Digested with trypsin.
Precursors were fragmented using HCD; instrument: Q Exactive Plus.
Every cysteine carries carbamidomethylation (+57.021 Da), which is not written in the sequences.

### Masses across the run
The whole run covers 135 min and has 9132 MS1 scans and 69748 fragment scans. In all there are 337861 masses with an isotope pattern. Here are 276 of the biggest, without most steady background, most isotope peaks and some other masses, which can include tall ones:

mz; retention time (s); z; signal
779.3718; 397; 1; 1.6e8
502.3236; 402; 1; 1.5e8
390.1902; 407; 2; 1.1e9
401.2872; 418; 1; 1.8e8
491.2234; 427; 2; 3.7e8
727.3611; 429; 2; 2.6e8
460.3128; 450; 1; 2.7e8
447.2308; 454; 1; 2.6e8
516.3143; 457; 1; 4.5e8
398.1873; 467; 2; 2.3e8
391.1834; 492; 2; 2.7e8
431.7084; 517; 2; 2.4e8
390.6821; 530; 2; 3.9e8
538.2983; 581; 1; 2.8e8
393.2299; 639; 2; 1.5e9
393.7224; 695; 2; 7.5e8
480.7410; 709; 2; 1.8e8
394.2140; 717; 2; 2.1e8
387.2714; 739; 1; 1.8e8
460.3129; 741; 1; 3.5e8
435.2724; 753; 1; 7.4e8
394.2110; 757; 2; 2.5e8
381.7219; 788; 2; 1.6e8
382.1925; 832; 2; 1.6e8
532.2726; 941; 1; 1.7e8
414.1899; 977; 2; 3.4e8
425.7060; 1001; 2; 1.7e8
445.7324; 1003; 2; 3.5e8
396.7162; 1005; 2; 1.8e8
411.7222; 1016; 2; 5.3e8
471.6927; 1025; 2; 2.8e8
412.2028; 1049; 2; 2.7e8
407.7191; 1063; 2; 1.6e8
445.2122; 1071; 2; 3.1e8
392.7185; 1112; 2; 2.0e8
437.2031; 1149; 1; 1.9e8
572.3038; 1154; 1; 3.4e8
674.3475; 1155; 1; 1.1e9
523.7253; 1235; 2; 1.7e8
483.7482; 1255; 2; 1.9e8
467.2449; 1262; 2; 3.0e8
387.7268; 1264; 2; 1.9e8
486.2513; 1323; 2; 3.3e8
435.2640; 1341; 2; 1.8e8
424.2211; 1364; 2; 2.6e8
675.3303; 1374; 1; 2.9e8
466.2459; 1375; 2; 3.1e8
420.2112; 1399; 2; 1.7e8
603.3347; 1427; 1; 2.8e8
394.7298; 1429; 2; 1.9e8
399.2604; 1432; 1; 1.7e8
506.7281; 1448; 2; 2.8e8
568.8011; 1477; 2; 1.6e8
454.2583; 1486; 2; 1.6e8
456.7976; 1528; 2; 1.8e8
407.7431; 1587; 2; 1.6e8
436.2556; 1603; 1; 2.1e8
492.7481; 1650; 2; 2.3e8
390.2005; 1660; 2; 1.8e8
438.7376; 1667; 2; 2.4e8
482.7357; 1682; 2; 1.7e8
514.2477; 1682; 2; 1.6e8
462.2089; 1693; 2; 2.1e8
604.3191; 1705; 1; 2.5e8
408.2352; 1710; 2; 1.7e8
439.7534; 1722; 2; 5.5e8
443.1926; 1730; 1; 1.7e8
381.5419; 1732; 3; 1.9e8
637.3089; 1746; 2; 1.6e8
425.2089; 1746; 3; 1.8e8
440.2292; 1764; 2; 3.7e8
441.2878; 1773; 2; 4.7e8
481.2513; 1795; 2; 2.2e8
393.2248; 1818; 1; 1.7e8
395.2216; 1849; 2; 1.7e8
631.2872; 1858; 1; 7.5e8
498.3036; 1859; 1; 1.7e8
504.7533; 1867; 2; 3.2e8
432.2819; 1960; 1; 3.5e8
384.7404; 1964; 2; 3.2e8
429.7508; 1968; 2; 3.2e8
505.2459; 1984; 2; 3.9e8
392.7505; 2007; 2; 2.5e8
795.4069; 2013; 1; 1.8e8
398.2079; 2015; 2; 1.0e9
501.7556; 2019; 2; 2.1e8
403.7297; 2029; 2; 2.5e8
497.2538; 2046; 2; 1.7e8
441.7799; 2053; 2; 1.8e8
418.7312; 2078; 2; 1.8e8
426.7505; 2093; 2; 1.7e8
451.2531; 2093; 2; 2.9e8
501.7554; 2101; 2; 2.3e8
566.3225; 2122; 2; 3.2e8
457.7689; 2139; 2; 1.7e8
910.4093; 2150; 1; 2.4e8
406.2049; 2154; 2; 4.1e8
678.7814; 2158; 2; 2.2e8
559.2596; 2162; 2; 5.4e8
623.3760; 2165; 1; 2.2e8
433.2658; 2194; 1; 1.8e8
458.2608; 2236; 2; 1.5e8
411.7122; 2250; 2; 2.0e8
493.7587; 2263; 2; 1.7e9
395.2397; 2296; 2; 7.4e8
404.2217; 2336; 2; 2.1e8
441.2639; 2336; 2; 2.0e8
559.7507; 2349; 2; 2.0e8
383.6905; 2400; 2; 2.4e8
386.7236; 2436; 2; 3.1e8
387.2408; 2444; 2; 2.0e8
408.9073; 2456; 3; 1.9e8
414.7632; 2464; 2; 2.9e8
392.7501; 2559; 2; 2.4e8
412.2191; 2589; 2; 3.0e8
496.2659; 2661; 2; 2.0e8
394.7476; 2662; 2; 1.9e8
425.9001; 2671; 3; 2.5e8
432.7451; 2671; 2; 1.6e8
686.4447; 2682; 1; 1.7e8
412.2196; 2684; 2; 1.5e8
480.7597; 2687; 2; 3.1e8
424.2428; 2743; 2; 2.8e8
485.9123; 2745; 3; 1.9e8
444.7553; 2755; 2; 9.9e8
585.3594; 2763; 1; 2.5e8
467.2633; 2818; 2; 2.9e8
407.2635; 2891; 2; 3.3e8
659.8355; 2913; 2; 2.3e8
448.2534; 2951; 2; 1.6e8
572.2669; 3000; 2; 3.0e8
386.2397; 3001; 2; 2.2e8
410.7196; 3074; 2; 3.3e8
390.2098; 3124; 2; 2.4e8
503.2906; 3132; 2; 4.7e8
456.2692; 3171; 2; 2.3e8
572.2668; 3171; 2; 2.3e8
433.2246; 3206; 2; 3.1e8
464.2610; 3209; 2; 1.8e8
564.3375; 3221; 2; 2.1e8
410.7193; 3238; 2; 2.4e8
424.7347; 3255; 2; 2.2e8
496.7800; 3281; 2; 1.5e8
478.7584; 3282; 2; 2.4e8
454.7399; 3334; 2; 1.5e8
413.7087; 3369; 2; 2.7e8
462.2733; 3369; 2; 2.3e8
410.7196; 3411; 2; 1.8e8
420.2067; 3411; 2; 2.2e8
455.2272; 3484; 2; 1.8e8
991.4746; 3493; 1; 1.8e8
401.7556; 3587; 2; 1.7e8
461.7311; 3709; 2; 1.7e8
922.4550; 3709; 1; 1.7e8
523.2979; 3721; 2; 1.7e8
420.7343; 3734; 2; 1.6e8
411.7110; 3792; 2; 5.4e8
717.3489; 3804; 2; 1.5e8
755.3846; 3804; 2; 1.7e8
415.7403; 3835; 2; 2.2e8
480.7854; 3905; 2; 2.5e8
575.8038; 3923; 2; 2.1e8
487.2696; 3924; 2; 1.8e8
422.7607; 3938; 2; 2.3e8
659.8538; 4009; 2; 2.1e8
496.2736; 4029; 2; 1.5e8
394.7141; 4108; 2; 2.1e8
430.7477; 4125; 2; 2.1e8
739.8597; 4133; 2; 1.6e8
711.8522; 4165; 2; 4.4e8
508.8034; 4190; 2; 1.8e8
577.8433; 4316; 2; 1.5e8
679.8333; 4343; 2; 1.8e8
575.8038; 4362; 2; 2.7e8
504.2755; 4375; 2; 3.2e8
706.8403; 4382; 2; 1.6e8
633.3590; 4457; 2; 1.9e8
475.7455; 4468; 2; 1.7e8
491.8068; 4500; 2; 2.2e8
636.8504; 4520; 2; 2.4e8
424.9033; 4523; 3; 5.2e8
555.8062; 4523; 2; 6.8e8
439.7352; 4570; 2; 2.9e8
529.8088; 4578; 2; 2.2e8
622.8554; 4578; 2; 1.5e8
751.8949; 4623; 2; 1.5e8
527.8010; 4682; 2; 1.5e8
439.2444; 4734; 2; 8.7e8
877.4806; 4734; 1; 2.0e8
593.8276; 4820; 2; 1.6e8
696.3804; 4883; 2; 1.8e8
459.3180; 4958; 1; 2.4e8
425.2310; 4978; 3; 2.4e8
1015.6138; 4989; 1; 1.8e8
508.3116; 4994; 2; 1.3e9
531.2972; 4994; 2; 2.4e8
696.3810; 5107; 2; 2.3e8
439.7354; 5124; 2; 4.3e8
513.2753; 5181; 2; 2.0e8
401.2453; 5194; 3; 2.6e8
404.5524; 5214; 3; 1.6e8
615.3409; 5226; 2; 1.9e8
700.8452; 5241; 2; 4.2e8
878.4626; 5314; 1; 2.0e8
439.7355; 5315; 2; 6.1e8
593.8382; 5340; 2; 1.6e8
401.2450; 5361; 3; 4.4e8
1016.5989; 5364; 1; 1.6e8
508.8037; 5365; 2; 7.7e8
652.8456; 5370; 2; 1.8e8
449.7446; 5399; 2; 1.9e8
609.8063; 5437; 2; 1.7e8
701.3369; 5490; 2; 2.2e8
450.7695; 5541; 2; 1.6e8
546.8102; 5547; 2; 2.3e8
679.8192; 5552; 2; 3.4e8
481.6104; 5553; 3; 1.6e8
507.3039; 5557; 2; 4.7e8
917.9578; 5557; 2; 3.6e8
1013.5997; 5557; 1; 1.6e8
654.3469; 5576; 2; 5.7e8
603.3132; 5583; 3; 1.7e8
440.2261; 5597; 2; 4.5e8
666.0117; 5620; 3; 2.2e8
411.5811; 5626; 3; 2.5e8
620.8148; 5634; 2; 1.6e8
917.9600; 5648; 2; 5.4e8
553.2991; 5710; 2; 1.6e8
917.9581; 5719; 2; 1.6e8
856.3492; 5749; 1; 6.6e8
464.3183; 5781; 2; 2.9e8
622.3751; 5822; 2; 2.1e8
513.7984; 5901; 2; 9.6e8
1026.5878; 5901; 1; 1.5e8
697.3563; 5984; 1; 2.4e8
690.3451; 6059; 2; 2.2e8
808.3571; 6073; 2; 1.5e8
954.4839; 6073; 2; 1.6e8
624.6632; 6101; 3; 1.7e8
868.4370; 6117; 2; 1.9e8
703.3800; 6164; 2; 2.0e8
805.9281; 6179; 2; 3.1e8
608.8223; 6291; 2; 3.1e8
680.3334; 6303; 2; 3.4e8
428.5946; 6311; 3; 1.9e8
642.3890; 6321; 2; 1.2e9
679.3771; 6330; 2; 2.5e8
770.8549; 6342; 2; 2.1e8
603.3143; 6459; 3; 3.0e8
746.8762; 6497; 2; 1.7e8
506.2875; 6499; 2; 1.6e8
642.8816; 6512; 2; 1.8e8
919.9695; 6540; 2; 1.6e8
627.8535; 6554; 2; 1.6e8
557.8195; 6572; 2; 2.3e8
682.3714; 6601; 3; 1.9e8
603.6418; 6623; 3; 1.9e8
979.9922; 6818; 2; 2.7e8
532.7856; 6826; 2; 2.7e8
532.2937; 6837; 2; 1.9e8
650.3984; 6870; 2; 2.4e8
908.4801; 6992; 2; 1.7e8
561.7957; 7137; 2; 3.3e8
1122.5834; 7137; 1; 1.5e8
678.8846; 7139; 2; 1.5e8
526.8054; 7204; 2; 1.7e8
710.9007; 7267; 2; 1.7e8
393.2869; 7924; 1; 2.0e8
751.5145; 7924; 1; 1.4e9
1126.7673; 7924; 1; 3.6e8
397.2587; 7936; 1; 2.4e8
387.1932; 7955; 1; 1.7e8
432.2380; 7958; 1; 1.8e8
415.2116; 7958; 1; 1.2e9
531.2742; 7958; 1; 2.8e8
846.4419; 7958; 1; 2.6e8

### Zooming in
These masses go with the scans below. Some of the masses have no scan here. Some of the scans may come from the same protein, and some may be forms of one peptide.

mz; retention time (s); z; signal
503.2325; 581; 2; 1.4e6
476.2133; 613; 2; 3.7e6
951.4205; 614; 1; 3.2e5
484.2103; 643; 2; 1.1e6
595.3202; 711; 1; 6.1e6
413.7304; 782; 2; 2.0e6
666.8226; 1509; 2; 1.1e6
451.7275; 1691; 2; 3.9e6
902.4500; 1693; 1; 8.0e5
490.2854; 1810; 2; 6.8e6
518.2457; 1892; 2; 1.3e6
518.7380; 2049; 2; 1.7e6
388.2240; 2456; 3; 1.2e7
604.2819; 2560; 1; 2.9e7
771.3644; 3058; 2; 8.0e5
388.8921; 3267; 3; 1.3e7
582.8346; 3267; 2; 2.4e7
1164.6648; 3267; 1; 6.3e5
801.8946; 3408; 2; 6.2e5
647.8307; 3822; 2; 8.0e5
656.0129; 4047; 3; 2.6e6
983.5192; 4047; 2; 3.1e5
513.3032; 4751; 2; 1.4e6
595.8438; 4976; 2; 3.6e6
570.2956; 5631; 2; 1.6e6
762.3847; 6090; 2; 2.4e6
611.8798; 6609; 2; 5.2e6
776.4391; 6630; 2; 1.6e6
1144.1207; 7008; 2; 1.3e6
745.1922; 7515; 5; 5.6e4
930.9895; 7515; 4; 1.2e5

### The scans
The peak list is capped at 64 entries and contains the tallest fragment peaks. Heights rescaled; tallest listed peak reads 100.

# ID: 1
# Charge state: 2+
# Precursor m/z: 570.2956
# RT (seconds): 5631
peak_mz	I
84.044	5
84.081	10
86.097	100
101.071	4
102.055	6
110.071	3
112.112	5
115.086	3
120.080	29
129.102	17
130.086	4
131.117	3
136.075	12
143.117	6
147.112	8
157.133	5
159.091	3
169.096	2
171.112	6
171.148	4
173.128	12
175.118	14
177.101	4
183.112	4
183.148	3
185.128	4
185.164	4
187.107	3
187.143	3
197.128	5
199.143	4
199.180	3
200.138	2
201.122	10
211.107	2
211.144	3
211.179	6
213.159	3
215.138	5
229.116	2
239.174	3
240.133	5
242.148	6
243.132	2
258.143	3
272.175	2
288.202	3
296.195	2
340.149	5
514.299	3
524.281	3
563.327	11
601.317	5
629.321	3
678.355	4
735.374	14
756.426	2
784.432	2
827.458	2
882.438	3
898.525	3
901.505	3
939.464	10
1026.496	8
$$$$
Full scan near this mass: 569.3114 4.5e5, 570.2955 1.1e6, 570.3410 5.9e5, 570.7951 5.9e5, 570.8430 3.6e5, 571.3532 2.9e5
Peak labels:
* 175.118 = y1 +R
* 288.202 = y2 +L
* 563.327 = y4 +FQ
* 678.355 = y5 +N[Deamidated]
* 735.374 = y6 +G
* 882.438 = y7 +F
* 939.464 = y8 +G
* 1026.496 = y9 +S
* 201.122 = b2 +IS
* 258.143 = b3 +G
* 183.112 = b2-H2O
* 240.133 = b3-H2O
* 173.128 = a2
* 242.148 = internal QL
* 84.044 = imm Q-NH3
* 86.097 = imm L/I
* 101.071 = imm Q
* 120.080 = imm F
Call: ISGFGN[Deamidated]FQLR (prob. 50%) or LSGFGN[Deamidated]FQLR (prob. 50%)
Mass alone cannot separate the I and L versions.

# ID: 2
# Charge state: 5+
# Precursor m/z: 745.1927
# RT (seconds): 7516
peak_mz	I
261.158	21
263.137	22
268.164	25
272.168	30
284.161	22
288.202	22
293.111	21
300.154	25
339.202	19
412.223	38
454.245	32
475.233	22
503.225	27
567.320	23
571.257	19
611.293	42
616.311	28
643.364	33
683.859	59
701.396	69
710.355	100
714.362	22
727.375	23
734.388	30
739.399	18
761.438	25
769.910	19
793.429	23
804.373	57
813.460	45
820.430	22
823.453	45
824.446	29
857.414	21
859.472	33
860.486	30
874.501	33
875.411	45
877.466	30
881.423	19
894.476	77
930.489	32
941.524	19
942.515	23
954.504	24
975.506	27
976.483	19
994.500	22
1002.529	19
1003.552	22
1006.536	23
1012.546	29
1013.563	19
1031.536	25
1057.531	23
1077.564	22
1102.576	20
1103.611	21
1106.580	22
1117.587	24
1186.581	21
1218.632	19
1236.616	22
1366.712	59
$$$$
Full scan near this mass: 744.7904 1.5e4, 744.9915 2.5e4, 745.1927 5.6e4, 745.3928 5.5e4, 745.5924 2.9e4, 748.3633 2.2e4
Peak labels:
* 288.202 = y2 +LR
* 643.364 = y5 +HAF
* 813.460 = y7 +AV
* 941.524 = y8 +Q
* 1012.546 = y9 +A
* 1366.712 = y12 +PEQ
* 683.859 = y12 2+
* 734.388 = y13 2+ +T
* 769.910 = y14 2+ +A
* 820.430 = y15 2+ +T
* 611.293 = b6
* 710.355 = b7 +V
* 823.453 = b8 +L
* 412.223 = b8 2+
* 894.476 = b9 +A
* 1057.531 = b10 +Y
* 1186.581 = b11 +E
* 975.506 = b19-H2O 2+
* 454.245 = internal PVWA
Call: HPASAFVLAYEPVWAIGTGLTATPEQAQAVHAFLR isolated at M+2 (prob. 90%)

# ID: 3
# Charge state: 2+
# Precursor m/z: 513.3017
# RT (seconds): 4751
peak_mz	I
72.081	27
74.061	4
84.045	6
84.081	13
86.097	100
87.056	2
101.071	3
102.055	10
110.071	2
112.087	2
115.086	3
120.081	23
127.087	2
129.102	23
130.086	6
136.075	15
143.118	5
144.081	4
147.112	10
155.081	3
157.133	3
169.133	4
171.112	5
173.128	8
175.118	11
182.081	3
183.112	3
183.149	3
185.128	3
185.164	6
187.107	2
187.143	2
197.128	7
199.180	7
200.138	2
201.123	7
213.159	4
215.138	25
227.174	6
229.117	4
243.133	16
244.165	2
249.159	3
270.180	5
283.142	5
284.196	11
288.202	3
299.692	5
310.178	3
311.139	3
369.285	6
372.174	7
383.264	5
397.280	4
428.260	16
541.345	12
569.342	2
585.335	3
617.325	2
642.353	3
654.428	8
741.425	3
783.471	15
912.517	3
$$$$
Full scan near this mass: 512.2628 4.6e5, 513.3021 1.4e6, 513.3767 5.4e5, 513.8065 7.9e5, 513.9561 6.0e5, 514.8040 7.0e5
Peak labels:
* 215.138 = y2 +PV
* 428.260 = y4 +GR
* 541.345 = y5 +L
* 654.428 = y6 +L
* 783.471 = y7 +E
* 912.517 = y8 +E
* 243.133 = b2 +LE
* 372.174 = b3 +E
* 197.128 = y2-H2O
* 143.118 = internal LG-CO
* 171.112 = internal LG
* 199.180 = internal LL-CO
* 227.174 = internal LL
* 284.196 = internal LLG
* 72.081 = imm V
* 84.045 = imm E-H2O
* 86.097 = imm L/I
* 102.055 = imm E
* 112.087 = imm R-NH3
Call: LEELLGRPV (prob. 99%)

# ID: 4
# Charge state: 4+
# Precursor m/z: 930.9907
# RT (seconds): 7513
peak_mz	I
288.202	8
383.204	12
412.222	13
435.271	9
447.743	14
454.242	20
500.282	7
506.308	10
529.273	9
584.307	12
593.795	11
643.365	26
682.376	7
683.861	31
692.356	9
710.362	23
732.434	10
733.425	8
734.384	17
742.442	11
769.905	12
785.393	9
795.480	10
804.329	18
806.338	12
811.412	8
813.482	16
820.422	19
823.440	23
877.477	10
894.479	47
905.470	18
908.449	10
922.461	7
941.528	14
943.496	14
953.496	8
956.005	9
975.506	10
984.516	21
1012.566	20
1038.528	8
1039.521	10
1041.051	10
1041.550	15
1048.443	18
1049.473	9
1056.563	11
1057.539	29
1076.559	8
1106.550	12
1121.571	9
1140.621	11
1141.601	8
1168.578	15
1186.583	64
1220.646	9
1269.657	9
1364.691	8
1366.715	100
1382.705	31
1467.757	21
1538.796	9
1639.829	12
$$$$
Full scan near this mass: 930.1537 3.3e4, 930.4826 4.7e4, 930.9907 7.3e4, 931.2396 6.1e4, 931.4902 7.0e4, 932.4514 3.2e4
Peak labels:
* 288.202 = y2 +LR
* 435.271 = y3 +F
* 506.308 = y4 +A
* 643.365 = y5 +H
* 742.442 = y6 +V
* 813.482 = y7 +A
* 941.528 = y8 +Q
* 1012.566 = y9 +A
* 1140.621 = y10 +Q
* 1269.657 = y11 +E
* 1366.715 = y12 +P
* 683.861 = y12 2+
* 1467.757 = y13 +T
* 734.384 = y13 2+
* 1538.796 = y14 +A
* 769.905 = y14 2+
* 1076.559 = y21 2+
* 710.362 = b7
* 823.440 = b8 +L
* 412.222 = b8 2+
* 894.479 = b9 +A
* 447.743 = b9 2+
* 1057.539 = b10 +Y
* 529.273 = b10 2+
* 1186.583 = b11 +E
* 593.795 = b11 2+
* 1382.705 = b13 +PV
* 1639.829 = b15 +WA
* 820.422 = b15 2+
* 905.470 = b17 2+ +IG
* 956.005 = b18 2+ +T
* 984.516 = b19 2+ +G
* 1041.051 = b20 2+ +L
* 692.356 = b7-H2O
* 1039.521 = b10-H2O
* 1168.578 = b11-H2O
* 1364.691 = b13-H2O
* 811.412 = b15-H2O 2+
* 975.506 = b19-H2O 2+
* 383.204 = internal PVW
* 454.242 = internal PVWA
* 1041.550 = b20 2+ iso1
Call: HPASAFVLAYEPVWAIGTGLTATPEQAQAVHAFLR isolated at M+1 (prob. 99%)

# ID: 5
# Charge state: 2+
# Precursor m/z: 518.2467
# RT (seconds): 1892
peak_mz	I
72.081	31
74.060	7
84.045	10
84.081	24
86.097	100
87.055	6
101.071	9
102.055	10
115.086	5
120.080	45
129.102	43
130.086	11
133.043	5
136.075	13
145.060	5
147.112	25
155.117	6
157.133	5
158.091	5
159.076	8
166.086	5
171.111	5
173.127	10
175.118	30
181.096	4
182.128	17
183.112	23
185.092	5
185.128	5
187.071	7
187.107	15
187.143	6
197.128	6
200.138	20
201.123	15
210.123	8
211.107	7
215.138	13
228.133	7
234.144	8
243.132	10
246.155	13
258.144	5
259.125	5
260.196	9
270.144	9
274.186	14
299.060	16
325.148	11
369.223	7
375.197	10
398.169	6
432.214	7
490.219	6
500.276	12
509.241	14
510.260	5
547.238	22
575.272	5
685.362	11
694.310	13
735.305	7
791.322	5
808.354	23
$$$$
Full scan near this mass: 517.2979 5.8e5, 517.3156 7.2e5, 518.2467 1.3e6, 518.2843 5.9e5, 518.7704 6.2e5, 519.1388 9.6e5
Peak labels:
* 175.118 = y1 +R
* 246.155 = y2 +A
* 375.197 = y3 +E
* 490.219 = y4 +D
* 547.238 = y5 +G
* 694.310 = y6 +F
* 808.354 = y7 +N
* 228.133 = b2 +QV
* 158.091 = y1-NH3
* 791.322 = y7-NH3
* 210.123 = b2-H2O
* 211.107 = b2-NH3
* 325.148 = b3-NH3
* 101.071 = a1
* 200.138 = a2
* 509.241 = precursor-H2O 2+
* 72.081 = imm V
* 84.045 = imm E-H2O
* 87.055 = imm N
* 102.055 = imm E
* 120.080 = imm F
Call: QVNFGDEAR (prob. 99%)

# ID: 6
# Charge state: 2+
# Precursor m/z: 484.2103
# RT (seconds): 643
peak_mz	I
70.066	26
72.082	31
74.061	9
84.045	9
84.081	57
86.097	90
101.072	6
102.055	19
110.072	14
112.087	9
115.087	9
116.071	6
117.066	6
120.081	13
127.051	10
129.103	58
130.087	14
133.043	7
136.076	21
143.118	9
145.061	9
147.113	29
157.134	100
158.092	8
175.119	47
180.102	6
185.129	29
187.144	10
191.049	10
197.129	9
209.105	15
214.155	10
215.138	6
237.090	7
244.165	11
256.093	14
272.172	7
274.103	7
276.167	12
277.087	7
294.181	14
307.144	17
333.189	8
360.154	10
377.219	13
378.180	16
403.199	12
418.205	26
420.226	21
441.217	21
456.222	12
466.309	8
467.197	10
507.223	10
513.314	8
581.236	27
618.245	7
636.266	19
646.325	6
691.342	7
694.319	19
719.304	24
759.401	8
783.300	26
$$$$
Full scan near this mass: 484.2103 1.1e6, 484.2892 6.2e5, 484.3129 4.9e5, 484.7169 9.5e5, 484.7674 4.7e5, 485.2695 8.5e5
Peak labels:
* 175.119 = y1 +R
* 418.205 = y4 +GGE
* 581.236 = y5 +M[Dioxidation]
* 694.319 = y6 +L
* 145.061 = b2 +GS
* 274.103 = b3 +E
* 158.092 = y1-NH3
* 127.051 = b2-H2O
* 256.093 = b3-H2O
* 117.066 = a2
* 84.045 = imm E-H2O
* 86.097 = imm L/I
* 102.055 = imm E
* 112.087 = imm R-NH3
Call: GSELM[Dioxidation]GGER (prob. 90%)

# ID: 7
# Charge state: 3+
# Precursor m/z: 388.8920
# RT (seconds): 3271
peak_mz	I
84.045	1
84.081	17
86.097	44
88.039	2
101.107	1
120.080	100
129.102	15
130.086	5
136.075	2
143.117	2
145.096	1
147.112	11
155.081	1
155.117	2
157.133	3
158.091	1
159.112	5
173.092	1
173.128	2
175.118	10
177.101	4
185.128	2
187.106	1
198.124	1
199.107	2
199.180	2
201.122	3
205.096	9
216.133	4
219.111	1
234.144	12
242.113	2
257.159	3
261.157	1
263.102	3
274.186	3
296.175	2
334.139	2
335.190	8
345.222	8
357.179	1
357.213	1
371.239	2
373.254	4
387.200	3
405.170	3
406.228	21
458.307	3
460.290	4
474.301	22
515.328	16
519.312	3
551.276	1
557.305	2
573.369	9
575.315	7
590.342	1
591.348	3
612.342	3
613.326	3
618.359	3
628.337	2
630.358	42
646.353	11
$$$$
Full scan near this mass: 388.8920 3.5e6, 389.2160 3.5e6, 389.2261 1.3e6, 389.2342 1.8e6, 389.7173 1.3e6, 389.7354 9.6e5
Peak labels:
* 147.112 = y1 +K
* 234.144 = y2 +S
* 335.190 = y3 +T
* 406.228 = y4 +A
* 519.312 = y5 +I
* 590.342 = y6 +A
* 460.290 = b4
* 575.315 = b5 +D
* 646.353 = b6 +A
* 129.102 = y1-H2O
* 130.086 = y1-NH3
* 216.133 = y2-H2O
* 371.239 = b3-H2O
* 557.305 = b5-H2O
* 628.337 = b6-H2O
* 101.107 = a1
* 618.359 = a6
* 145.096 = internal AT-CO
* 155.081 = internal AT-H2O
* 157.133 = internal AI-CO
* 173.092 = internal AT
* 185.128 = internal AI
* 219.111 = internal FA
* 261.157 = internal LF
* 334.139 = internal FAD
* 357.213 = internal AIAT
* 84.081 = imm K-NH3
* 86.097 = imm L/I
* 88.039 = imm D
* 120.080 = imm F
Call: KLFADAIATSK (prob. 99%)

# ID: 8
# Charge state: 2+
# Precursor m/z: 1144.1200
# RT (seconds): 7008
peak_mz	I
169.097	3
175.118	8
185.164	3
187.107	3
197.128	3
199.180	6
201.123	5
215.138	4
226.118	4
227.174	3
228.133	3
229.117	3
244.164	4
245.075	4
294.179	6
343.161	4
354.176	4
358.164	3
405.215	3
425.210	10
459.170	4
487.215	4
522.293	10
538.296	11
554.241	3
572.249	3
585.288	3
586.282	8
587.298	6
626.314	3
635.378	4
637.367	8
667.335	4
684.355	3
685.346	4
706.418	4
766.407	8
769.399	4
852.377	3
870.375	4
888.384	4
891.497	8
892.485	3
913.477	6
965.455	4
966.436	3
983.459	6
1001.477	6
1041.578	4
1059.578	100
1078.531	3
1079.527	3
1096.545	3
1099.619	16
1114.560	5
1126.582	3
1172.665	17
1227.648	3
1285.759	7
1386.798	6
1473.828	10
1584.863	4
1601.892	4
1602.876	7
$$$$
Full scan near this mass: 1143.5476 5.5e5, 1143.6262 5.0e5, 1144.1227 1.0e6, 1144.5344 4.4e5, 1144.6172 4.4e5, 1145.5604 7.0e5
Peak labels:
* 294.179 = y2 +FK
* 522.293 = y4 +VE
* 635.378 = y5 +I
* 706.418 = y6 +A
* 538.296 = y11 2+
* 227.174 = b2 +LI
* 585.288 = b5 +N[Deamidated]EN
* 684.355 = b6 +V
* 405.215 = y3-H2O
* 667.335 = b6-NH3
* 983.459 = b9-NH3
* 1096.545 = b10-NH3
* 199.180 = a2
Call: LIN[Deamidated]ENVQSTIVPAGGSAIVEFK (prob. 40%) or LINEN[Deamidated]VQSTIVPAGGSAIVEFK (prob. 25%)

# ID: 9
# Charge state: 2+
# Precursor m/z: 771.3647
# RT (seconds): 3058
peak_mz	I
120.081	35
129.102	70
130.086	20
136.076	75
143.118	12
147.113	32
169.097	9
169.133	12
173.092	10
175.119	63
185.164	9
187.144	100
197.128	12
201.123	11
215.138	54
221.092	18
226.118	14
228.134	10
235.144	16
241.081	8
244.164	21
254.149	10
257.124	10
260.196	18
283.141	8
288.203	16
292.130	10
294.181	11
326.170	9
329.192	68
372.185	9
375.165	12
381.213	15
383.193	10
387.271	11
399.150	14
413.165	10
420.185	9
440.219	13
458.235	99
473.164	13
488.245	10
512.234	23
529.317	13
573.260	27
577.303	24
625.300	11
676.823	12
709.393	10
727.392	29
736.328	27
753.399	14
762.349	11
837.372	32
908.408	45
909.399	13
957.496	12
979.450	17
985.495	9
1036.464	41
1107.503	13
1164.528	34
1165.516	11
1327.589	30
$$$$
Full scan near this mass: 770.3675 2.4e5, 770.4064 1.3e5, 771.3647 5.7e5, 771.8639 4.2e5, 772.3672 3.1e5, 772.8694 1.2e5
Peak labels:
* 175.119 = y1 +R
* 329.192 = y3 +PG
* 458.235 = y4 +E
* 573.260 = y5 +N[Deamidated]
* 736.328 = y6 +Y
* 837.372 = y7 +T
* 908.408 = y8 +A
* 979.450 = y9 +A
* 1036.464 = y10 +G
* 1107.503 = y11 +A
* 1164.528 = y12 +G
* 1327.589 = y13 +Y
* 215.138 = b2 +TI
* 197.128 = b2-H2O
* 488.245 = b5-H2O
* 187.144 = a2
* 173.092 = internal AT
* 221.092 = internal YG
* 257.124 = internal GAGA
* 292.130 = internal YGA
* 399.150 = internal N[Deamidated]EPG
* 136.076 = imm Y
Call: TIYGAGAATYN[Deamidated]EPGR (prob. 99%)

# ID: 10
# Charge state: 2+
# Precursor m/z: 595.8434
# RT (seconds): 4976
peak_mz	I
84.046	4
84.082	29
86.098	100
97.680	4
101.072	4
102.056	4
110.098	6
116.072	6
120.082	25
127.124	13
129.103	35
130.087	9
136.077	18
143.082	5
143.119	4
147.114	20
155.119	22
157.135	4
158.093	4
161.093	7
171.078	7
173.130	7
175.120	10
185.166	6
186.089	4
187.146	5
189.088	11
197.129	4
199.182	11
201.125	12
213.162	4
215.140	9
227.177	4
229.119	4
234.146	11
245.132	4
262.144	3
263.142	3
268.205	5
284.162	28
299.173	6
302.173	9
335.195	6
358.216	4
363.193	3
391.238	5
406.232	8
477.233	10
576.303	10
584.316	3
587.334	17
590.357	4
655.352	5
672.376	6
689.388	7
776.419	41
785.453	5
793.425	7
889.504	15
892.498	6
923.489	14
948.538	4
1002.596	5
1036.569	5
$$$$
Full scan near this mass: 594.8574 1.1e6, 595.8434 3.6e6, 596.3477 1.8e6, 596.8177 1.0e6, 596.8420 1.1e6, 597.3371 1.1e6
Relative to scan 7, the neutral mass is about 26.02 Da heavier. Shared peaks include scan 7's y1, y2, y3, y4 and y6. Moved by the same mass: that scan's b6 to 672.376.
Peak labels:
* 147.114 = y1 +K
* 234.146 = y2 +S
* 335.195 = y3 +T
* 406.232 = y4 +A
* 590.357 = y6 +AI
* 776.419 = y8 +AD
* 923.489 = y9 +F
* 1036.569 = y10 +L
* 155.119 = b1 +[Delta:H(2)C(2)]-K
* 268.205 = b2 +L
* 672.376 = b6
* 785.453 = b7 +I
* 129.103 = y1-H2O
* 130.087 = y1-NH3
* 584.316 = b5-NH3
* 655.352 = b6-NH3
* 127.124 = a1
* 587.334 = precursor-NH3 2+
* 161.093 = internal TS-CO
* 171.078 = internal TS-H2O
* 189.088 = internal TS
* 84.082 = imm K-NH3
* 86.098 = imm L/I
* 120.082 = imm F
Call: [Delta:H(2)C(2)]-KLFADAIATSK (prob. 85%)

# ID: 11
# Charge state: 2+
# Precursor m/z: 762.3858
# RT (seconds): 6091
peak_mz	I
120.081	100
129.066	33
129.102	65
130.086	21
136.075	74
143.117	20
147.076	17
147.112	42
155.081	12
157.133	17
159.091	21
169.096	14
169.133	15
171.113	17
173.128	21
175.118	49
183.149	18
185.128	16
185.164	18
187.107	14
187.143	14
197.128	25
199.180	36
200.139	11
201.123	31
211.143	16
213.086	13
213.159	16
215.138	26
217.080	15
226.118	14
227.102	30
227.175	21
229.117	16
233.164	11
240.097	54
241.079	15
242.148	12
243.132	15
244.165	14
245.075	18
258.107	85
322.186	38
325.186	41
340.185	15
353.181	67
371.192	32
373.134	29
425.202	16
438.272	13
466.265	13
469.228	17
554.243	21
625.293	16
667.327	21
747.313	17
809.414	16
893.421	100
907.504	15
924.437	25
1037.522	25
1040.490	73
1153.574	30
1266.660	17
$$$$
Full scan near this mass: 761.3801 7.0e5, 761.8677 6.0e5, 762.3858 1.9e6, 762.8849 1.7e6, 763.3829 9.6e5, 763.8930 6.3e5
Peak labels:
* 147.112 = y1 +K
* 425.202 = y3 +YD
* 554.243 = y4 +E
* 667.327 = y5 +I
* 893.421 = y7 +PE
* 1040.490 = y8 +F
* 1153.574 = y9 +I
* 1266.660 = y10 +I
* 258.107 = b2 +EQ
* 371.192 = b3 +I
* 129.102 = y1-H2O
* 130.086 = y1-NH3
* 240.097 = b2-H2O
* 241.079 = b2-NH3
* 353.181 = b3-H2O
* 466.265 = b4-H2O
* 199.180 = internal II-CO
* 215.138 = internal EI-CO
* 227.102 = internal PE
* 227.175 = internal II
* 242.148 = internal QI
* 243.132 = internal EI
* 340.185 = internal PEI
* 469.228 = internal PEIE
* 747.313 = internal PEIEYD
* 120.081 = imm F
* 136.075 = imm Y
Call: EQIIFPEIEYDK (prob. 99%)

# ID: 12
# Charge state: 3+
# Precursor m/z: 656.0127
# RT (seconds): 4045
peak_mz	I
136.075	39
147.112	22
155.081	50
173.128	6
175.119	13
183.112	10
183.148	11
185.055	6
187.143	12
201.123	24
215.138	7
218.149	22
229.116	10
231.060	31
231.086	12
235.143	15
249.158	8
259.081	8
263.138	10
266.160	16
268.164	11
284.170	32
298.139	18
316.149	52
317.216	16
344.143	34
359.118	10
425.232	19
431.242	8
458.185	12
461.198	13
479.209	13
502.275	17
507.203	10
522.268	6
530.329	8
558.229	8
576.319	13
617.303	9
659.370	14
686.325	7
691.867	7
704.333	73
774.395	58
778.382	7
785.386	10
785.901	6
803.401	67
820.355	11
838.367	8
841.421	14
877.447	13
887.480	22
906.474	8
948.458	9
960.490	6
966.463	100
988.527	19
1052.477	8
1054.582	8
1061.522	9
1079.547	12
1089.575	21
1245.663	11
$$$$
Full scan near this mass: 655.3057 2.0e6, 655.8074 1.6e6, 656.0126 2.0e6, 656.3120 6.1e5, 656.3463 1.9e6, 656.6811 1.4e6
Peak labels:
* 147.112 = y1 +K
* 218.149 = y2 +A
* 317.216 = y3 +V
* 530.329 = y5 +NV
* 659.370 = y6 +E
* 774.395 = y7 +D
* 887.480 = y8 +I
* 988.527 = y9 +T
* 1089.575 = y10 +T
* 1245.663 = y12 +GV
* 691.867 = y13 2+ +H
* 785.901 = y15 2+ +TS
* 906.474 = y17 2+ +LQ
* 155.081 = b2 +GP
* 268.164 = b3 +L
* 778.382 = b8
* 877.447 = b9 +V
* 1079.547 = b11 +TT
* 201.123 = y2-NH3
* 841.421 = y16-NH3 2+
* 704.333 = b7-NH3
* 960.490 = b10-H2O
* 359.118 = internal DEN
* 458.185 = internal DENV
Call: GPLQTSHGVTTIDENVVAK (prob. 99%)

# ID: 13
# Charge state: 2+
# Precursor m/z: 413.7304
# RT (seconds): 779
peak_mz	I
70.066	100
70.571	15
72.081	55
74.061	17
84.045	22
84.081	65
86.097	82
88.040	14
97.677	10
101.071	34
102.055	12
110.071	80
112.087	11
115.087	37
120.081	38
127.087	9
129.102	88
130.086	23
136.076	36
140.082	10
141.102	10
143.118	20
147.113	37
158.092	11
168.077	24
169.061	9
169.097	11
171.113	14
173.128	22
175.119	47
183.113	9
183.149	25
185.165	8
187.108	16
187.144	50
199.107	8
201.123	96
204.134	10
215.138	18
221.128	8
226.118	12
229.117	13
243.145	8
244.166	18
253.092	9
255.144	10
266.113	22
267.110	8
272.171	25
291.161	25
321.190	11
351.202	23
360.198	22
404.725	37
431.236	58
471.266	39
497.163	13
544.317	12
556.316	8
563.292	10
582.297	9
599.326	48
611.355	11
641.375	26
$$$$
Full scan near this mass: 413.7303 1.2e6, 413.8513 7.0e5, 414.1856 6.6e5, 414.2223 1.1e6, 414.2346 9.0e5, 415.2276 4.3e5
Peak labels:
* 175.119 = y1 +R
* 360.198 = y3 +AN
* 431.236 = y4 +A
* 544.317 = y5 +I
* 641.375 = y6 +P
* 321.190 = y6 2+
* 168.077 = b2-H2O
* 169.061 = b2-NH3
* 266.113 = b3-NH3
* 101.071 = a1
* 158.092 = a2
* 255.144 = a3
* 404.725 = precursor-H2O 2+
* 70.066 = imm P
* 84.045 = imm Q-NH3
* 86.097 = imm L/I
* 112.087 = imm R-NH3
Call: QGPIAANR (prob. 99%)

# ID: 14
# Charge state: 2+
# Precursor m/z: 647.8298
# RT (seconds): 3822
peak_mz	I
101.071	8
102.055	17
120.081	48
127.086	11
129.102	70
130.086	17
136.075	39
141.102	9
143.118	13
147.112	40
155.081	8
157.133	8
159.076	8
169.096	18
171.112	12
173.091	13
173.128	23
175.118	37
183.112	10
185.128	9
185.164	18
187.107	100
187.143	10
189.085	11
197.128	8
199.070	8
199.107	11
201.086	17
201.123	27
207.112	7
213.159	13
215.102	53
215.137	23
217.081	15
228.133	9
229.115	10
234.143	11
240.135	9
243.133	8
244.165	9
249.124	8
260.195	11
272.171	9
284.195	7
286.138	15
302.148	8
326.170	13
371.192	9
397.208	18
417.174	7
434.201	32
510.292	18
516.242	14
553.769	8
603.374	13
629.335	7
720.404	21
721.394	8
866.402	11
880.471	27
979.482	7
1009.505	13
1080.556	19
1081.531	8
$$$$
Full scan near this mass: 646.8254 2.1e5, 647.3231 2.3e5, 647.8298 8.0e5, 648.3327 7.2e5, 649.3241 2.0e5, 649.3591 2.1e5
Peak labels:
* 147.112 = y1 +K
* 234.143 = y2 +S
* 397.208 = y3 +Y
* 510.292 = y4 +I
* 880.471 = y8
* 1009.505 = y9 +E
* 1080.556 = y10 +A
* 215.102 = b2 +DV
* 286.138 = b3 +A
* 129.102 = y1-H2O
* 130.086 = y1-NH3
* 187.107 = a2
* 371.192 = internal GDVV
* 102.055 = imm E
* 136.075 = imm Y
Call: DVAEGDVVIYSK (prob. 99%)

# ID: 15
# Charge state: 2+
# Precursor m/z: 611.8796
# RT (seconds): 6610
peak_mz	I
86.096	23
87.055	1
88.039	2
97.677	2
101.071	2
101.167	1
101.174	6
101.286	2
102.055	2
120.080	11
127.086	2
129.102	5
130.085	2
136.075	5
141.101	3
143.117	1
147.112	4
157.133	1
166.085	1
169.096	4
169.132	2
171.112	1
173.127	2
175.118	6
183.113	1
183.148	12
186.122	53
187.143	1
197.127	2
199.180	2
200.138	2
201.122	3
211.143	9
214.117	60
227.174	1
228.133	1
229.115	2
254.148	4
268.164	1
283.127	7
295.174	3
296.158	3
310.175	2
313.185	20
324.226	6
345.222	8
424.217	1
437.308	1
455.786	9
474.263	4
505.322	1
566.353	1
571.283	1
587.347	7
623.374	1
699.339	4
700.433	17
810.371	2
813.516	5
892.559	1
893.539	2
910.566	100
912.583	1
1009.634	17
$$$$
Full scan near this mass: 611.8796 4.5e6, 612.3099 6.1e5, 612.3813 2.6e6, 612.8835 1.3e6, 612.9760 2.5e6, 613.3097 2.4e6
Peak labels:
* 175.118 = y1 +R
* 345.222 = y3 +GL
* 474.263 = y4 +E
* 587.347 = y5 +I
* 700.433 = y6 +L
* 813.516 = y7 +I
* 910.566 = y8 +P
* 455.786 = y8 2+
* 1009.634 = y9 +V
* 505.322 = y9 2+
* 214.117 = b2 +NV
* 313.185 = b3 +V
* 892.559 = y8-H2O
* 893.539 = y8-NH3
* 295.174 = b3-H2O
* 296.158 = b3-NH3
* 87.055 = a1
* 186.122 = a2
* 143.117 = internal GL-CO
* 169.132 = internal VP-CO
* 171.112 = internal GL
* 183.148 = internal PI-CO
* 197.127 = internal VP
* 199.180 = internal IL-CO
* 211.143 = internal PI
* 227.174 = internal IL
* 324.226 = internal PIL
* 437.308 = internal PILI
* 566.353 = internal PILIE
* 623.374 = internal PILIEG
* 86.096 = imm L/I
* 102.055 = imm E
Call: NVVPILIEGLR (prob. 99%)

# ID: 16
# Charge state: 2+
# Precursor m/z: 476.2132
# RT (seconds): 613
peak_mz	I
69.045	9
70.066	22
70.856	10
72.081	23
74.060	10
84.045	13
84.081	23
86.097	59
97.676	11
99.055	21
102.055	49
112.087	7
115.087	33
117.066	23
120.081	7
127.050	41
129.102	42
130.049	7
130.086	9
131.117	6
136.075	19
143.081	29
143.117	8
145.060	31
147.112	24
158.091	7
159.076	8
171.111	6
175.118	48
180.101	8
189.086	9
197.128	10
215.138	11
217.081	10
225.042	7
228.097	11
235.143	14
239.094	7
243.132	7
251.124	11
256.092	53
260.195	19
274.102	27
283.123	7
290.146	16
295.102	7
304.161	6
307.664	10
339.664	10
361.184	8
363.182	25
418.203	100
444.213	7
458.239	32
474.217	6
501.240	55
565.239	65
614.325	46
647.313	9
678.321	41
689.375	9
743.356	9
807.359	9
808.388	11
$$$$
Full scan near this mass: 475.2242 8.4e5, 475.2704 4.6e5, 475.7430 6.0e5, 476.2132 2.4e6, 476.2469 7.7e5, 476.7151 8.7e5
Relative to scan 6, the neutral mass is about 15.99 Da lighter. The peaks in common include that scan's b2, b3, y1 and y4. Shifted by that mass: scan 6's y5 to 565.239, y6 to 678.321.
Peak labels:
* 175.118 = y1 +R
* 304.161 = y2 +E
* 361.184 = y3 +G
* 418.203 = y4 +G
* 565.239 = y5 +M[Oxidation]
* 283.123 = y5 2+
* 678.321 = y6 +L
* 339.664 = y6 2+
* 807.359 = y7 +E
* 145.060 = b2 +GS
* 274.102 = b3 +E
* 158.091 = y1-NH3
* 501.240 = y5-CH4SO
* 251.124 = y5-CH4SO 2+
* 614.325 = y6-CH4SO
* 307.664 = y6-CH4SO 2+
* 127.050 = b2-H2O
* 256.092 = b3-H2O
* 117.066 = a2
* 444.213 = precursor-CH4SO 2+
* 189.086 = internal SE-CO
* 215.138 = internal EL-CO
* 217.081 = internal SE
* 243.132 = internal EL
* 84.045 = imm E-H2O
* 86.097 = imm L/I
* 102.055 = imm E
* 112.087 = imm R-NH3
Call: GSELM[Oxidation]GGER (prob. 99%)

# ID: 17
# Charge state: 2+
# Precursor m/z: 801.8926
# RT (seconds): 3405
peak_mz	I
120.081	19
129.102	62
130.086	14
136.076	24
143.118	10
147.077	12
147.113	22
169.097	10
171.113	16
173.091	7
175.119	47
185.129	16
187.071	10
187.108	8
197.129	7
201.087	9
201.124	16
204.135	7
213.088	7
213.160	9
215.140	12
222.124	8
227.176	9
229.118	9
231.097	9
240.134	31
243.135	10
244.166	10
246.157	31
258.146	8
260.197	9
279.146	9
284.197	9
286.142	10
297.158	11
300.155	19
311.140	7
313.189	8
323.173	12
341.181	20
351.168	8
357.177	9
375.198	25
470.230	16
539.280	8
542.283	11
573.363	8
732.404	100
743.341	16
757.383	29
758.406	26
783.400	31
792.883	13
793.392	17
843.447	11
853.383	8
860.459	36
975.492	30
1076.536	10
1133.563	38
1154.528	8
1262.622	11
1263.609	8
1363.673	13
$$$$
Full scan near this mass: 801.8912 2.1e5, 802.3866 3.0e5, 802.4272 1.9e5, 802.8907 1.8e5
Peak labels:
* 175.119 = y1 +R
* 246.157 = y2 +A
* 375.198 = y3 +E
* 732.404 = y6 +PFI
* 860.459 = y7 +Q
* 975.492 = y8 +D
* 1076.536 = y9 +T
* 1133.563 = y10 +G
* 1262.622 = y11 +E
* 240.134 = b2 +[Gln->pyro-Glu]-QK
* 341.181 = b3 +T
* 470.230 = b4 +E
* 843.447 = y7-NH3
* 222.124 = b2-H2O
* 323.173 = b3-H2O
* 853.383 = b8-H2O
* 313.189 = a3
* 792.883 = precursor-H2O 2+
* 793.392 = precursor-NH3 2+
* 173.091 = internal EA-CO
* 187.071 = internal EG
* 201.087 = internal EA
* 213.088 = internal TE-H2O
* 215.140 = internal IE-CO
* 231.097 = internal TE
* 243.135 = internal IE
* 120.081 = imm F
Call: [Gln->pyro-Glu]-QKTEGTDQPFIEAR (prob. 99%)

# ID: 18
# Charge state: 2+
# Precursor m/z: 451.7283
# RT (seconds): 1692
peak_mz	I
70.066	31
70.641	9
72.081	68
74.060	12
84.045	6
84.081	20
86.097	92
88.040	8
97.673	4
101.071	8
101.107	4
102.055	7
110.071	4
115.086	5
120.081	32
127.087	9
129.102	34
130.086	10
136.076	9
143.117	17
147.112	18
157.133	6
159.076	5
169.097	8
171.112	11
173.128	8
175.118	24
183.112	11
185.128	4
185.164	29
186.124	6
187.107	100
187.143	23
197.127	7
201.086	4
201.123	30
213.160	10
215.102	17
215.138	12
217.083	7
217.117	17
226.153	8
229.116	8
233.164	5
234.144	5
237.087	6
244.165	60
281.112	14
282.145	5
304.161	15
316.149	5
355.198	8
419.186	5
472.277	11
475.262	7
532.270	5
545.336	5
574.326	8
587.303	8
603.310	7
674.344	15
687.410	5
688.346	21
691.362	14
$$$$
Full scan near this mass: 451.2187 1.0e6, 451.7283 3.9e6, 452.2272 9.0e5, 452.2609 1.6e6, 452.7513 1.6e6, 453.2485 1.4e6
Peak labels:
* 147.112 = y1 +K
* 244.165 = y2 +P
* 472.277 = y4 +VQ[Deamidated]
* 587.303 = y5 +D
* 688.346 = y6 +T
* 215.102 = b2 +DV
* 316.149 = b3 +T
* 129.102 = y1-H2O
* 130.086 = y1-NH3
* 226.153 = y2-H2O
* 355.198 = y3-H2O
* 88.040 = a1
* 187.107 = a2
* 70.066 = imm P
* 72.081 = imm V
* 74.060 = imm T
* 84.081 = imm K-NH3
* 101.107 = imm K
Call: DVTDVQ[Deamidated]PK (prob. 98%)

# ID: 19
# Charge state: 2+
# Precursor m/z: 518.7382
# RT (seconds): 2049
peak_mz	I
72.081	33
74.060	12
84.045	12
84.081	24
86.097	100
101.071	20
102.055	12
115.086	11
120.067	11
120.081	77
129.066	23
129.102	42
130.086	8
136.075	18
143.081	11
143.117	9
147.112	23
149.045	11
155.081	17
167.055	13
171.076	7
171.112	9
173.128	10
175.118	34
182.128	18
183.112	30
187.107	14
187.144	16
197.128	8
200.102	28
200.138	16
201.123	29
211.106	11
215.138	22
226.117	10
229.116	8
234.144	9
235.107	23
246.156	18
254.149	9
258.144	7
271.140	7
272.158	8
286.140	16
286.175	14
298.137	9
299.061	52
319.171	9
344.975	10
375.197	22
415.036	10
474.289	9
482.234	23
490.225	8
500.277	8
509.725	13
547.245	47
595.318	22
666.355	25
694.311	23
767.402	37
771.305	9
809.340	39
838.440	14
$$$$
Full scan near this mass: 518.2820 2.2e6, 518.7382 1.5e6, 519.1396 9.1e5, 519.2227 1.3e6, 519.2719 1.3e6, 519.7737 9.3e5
Compared with scan 5, this peptide measures about 0.98 Da heavier. Recurring here: that scan's y1, y2, y3 and y6. Shifted by that mass: that scan's y7 to 809.340.
Peak labels:
* 175.118 = y1 +R
* 246.156 = y2 +A
* 375.197 = y3 +E
* 694.311 = y6 +FGD
* 809.340 = y7 +N[Deamidated]
* 490.225 = b4
* 547.245 = b5 +G
* 211.106 = b2-NH3
* 101.071 = a1
* 200.138 = a2
* 509.725 = precursor-H2O 2+
* 72.081 = imm V
* 84.045 = imm E-H2O
* 102.055 = imm E
* 120.081 = imm F
Call: QVN[Deamidated]FGDEAR (prob. 95%)

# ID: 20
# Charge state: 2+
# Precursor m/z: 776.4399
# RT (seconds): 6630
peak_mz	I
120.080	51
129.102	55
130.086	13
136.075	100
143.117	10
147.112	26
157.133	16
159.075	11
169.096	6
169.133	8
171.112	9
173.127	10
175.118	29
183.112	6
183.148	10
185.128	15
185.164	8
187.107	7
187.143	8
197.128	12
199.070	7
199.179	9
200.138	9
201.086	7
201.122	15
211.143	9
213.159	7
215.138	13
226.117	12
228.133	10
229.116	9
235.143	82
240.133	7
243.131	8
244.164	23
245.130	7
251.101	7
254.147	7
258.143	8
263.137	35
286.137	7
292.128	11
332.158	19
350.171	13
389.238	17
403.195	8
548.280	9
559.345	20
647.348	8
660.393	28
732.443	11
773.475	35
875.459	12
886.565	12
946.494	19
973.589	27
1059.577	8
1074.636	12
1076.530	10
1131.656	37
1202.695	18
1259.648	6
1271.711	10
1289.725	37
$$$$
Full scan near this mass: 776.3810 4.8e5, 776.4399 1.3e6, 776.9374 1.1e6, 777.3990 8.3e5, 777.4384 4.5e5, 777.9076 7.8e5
Peak labels:
* 147.112 = y1 +K
* 389.238 = y3 +LE
* 559.345 = y5 +GI
* 660.393 = y6 +T
* 773.475 = y7 +L
* 886.565 = y8 +I
* 973.589 = y9 +S
* 1074.636 = y10 +T
* 1131.656 = y11 +G
* 1202.695 = y12 +A
* 1289.725 = y13 +S
* 263.137 = b2 +VY
* 350.171 = b3 +S
* 129.102 = y1-H2O
* 130.086 = y1-NH3
* 258.143 = y2-H2O
* 1271.711 = y13-H2O
* 245.130 = b2-H2O
* 332.158 = b3-H2O
* 403.195 = b4-H2O
* 235.143 = a2
* 143.117 = internal GI-CO
* 159.075 = internal SA
* 171.112 = internal GI
* 173.127 = internal SI-CO
* 183.112 = internal SI-H2O
* 187.143 = internal LT-CO
* 197.128 = internal LT-H2O
* 201.122 = internal SI
* 215.138 = internal LT
* 243.131 = internal LE
* 251.101 = internal YS
* 136.075 = imm Y
Call: VYSAGTSILTGILEK (prob. 90%)

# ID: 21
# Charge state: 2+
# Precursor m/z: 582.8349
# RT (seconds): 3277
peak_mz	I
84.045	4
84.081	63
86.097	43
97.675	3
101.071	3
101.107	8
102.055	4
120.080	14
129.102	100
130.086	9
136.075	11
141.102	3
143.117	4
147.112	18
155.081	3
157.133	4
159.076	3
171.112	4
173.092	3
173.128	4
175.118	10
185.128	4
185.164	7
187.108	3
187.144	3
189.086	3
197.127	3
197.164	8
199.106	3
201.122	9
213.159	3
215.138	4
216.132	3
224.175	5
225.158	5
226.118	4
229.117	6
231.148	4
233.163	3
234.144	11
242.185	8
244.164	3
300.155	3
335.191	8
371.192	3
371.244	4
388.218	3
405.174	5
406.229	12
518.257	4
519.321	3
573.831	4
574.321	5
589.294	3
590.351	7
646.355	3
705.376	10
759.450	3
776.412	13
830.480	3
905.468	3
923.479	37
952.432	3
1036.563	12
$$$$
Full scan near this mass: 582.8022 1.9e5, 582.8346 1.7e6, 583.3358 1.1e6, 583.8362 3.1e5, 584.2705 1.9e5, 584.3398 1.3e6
The same neutral mass as scan 7, in a different charge state and at about the same time. Shared peaks include scan 7's b6, y1, y2, y3, y4 and y6.
Peak labels:
* 147.112 = y1 +K
* 234.144 = y2 +S
* 335.191 = y3 +T
* 406.229 = y4 +A
* 590.351 = y6 +AI
* 705.376 = y7 +D
* 776.412 = y8 +A
* 923.479 = y9 +F
* 1036.563 = y10 +L
* 242.185 = b2 +KL
* 646.355 = b6
* 830.480 = b8 +IA
* 129.102 = y1-H2O
* 130.086 = y1-NH3
* 216.132 = y2-H2O
* 388.218 = y4-H2O
* 905.468 = y9-H2O
* 224.175 = b2-H2O
* 225.158 = b2-NH3
* 371.244 = b3-H2O
* 101.107 = a1
* 573.831 = precursor-H2O 2+
* 574.321 = precursor-NH3 2+
* 155.081 = internal AT-H2O
* 157.133 = internal AI-CO
* 173.092 = internal AT
* 185.128 = internal AI
* 189.086 = internal TS
* 300.155 = internal DAI
* 371.192 = internal ADAI
* 405.174 = internal FADA
* 84.081 = imm K-NH3
* 86.097 = imm L/I
* 120.080 = imm F
Call: KLFADAIATSK (prob. 99%)

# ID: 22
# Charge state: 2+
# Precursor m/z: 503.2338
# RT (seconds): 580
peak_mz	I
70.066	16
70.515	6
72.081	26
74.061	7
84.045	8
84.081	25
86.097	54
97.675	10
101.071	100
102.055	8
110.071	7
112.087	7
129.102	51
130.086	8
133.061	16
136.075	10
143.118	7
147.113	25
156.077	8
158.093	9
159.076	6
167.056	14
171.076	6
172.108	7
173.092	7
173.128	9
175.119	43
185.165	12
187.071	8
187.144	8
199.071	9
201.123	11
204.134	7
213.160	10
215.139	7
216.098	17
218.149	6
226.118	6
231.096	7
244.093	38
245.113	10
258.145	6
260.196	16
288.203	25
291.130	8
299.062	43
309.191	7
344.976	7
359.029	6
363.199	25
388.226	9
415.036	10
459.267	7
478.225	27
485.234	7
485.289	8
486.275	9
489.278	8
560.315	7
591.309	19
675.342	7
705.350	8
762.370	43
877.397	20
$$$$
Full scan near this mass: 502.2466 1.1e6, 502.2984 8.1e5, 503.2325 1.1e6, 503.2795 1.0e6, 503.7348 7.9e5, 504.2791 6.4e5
Peak labels:
* 175.119 = y1 +R
* 388.226 = y4 +AAA
* 489.278 = y5 +T
* 560.315 = y6 +A
* 675.342 = y7 +D
* 158.093 = y1-NH3
* 102.055 = a1
* 231.096 = a2
* 74.061 = imm T
* 84.045 = imm E-H2O
* 112.087 = imm R-NH3
Call: EEADATAAAR isolated at M+1 (prob. 70%)

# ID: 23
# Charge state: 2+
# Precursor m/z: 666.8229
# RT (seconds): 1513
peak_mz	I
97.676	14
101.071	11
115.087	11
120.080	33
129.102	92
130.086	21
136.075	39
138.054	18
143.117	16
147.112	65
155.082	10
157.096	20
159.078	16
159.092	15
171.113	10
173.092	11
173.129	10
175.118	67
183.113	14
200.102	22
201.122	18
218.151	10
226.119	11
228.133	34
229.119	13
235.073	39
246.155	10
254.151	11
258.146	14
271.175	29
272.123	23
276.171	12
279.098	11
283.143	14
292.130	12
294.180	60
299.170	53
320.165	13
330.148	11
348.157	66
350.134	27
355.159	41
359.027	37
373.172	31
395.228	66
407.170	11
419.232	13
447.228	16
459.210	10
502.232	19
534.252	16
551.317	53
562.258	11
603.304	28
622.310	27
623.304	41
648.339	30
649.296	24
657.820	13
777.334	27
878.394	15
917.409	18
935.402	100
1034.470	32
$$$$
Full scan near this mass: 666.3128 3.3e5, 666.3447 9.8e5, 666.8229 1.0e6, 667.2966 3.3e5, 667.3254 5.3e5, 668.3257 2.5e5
Peak labels: no assignments
Call: no peptide assigned

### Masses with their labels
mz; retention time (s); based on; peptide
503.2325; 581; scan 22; EEADATAAAR isolated at M+1 (uncertain)
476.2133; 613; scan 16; GSELM[Oxidation]GGER
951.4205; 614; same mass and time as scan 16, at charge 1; GSELM[Oxidation]GGER
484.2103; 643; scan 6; GSELM[Dioxidation]GGER
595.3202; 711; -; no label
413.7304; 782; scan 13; QGPIAANR
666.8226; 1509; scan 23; no label
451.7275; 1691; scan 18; DVTDVQ[Deamidated]PK
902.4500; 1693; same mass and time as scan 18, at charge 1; DVTDVQ[Deamidated]PK
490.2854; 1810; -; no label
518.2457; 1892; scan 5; QVNFGDEAR
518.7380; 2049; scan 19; QVN[Deamidated]FGDEAR
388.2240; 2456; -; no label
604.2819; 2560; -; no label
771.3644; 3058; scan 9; TIYGAGAATYN[Deamidated]EPGR
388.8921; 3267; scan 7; KLFADAIATSK
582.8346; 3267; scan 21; KLFADAIATSK
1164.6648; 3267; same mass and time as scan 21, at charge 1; KLFADAIATSK
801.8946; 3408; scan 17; [Gln->pyro-Glu]-QKTEGTDQPFIEAR
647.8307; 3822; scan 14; DVAEGDVVIYSK
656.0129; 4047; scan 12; GPLQTSHGVTTIDENVVAK
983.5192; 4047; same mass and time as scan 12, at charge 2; GPLQTSHGVTTIDENVVAK
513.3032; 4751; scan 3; LEELLGRPV
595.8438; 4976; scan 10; [Delta:H(2)C(2)]-KLFADAIATSK
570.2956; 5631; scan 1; ISGFGN[Deamidated]FQLR (I or L uncertain)
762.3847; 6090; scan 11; EQIIFPEIEYDK
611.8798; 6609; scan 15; NVVPILIEGLR
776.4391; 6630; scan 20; VYSAGTSILTGILEK
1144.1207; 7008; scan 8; LIN[Deamidated]ENVQSTIVPAGGSAIVEFK (only a guess)
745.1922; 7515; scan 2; HPASAFVLAYEPVWAIGTGLTATPEQAQAVHAFLR isolated at M+2
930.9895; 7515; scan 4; HPASAFVLAYEPVWAIGTGLTATPEQAQAVHAFLR isolated at M+1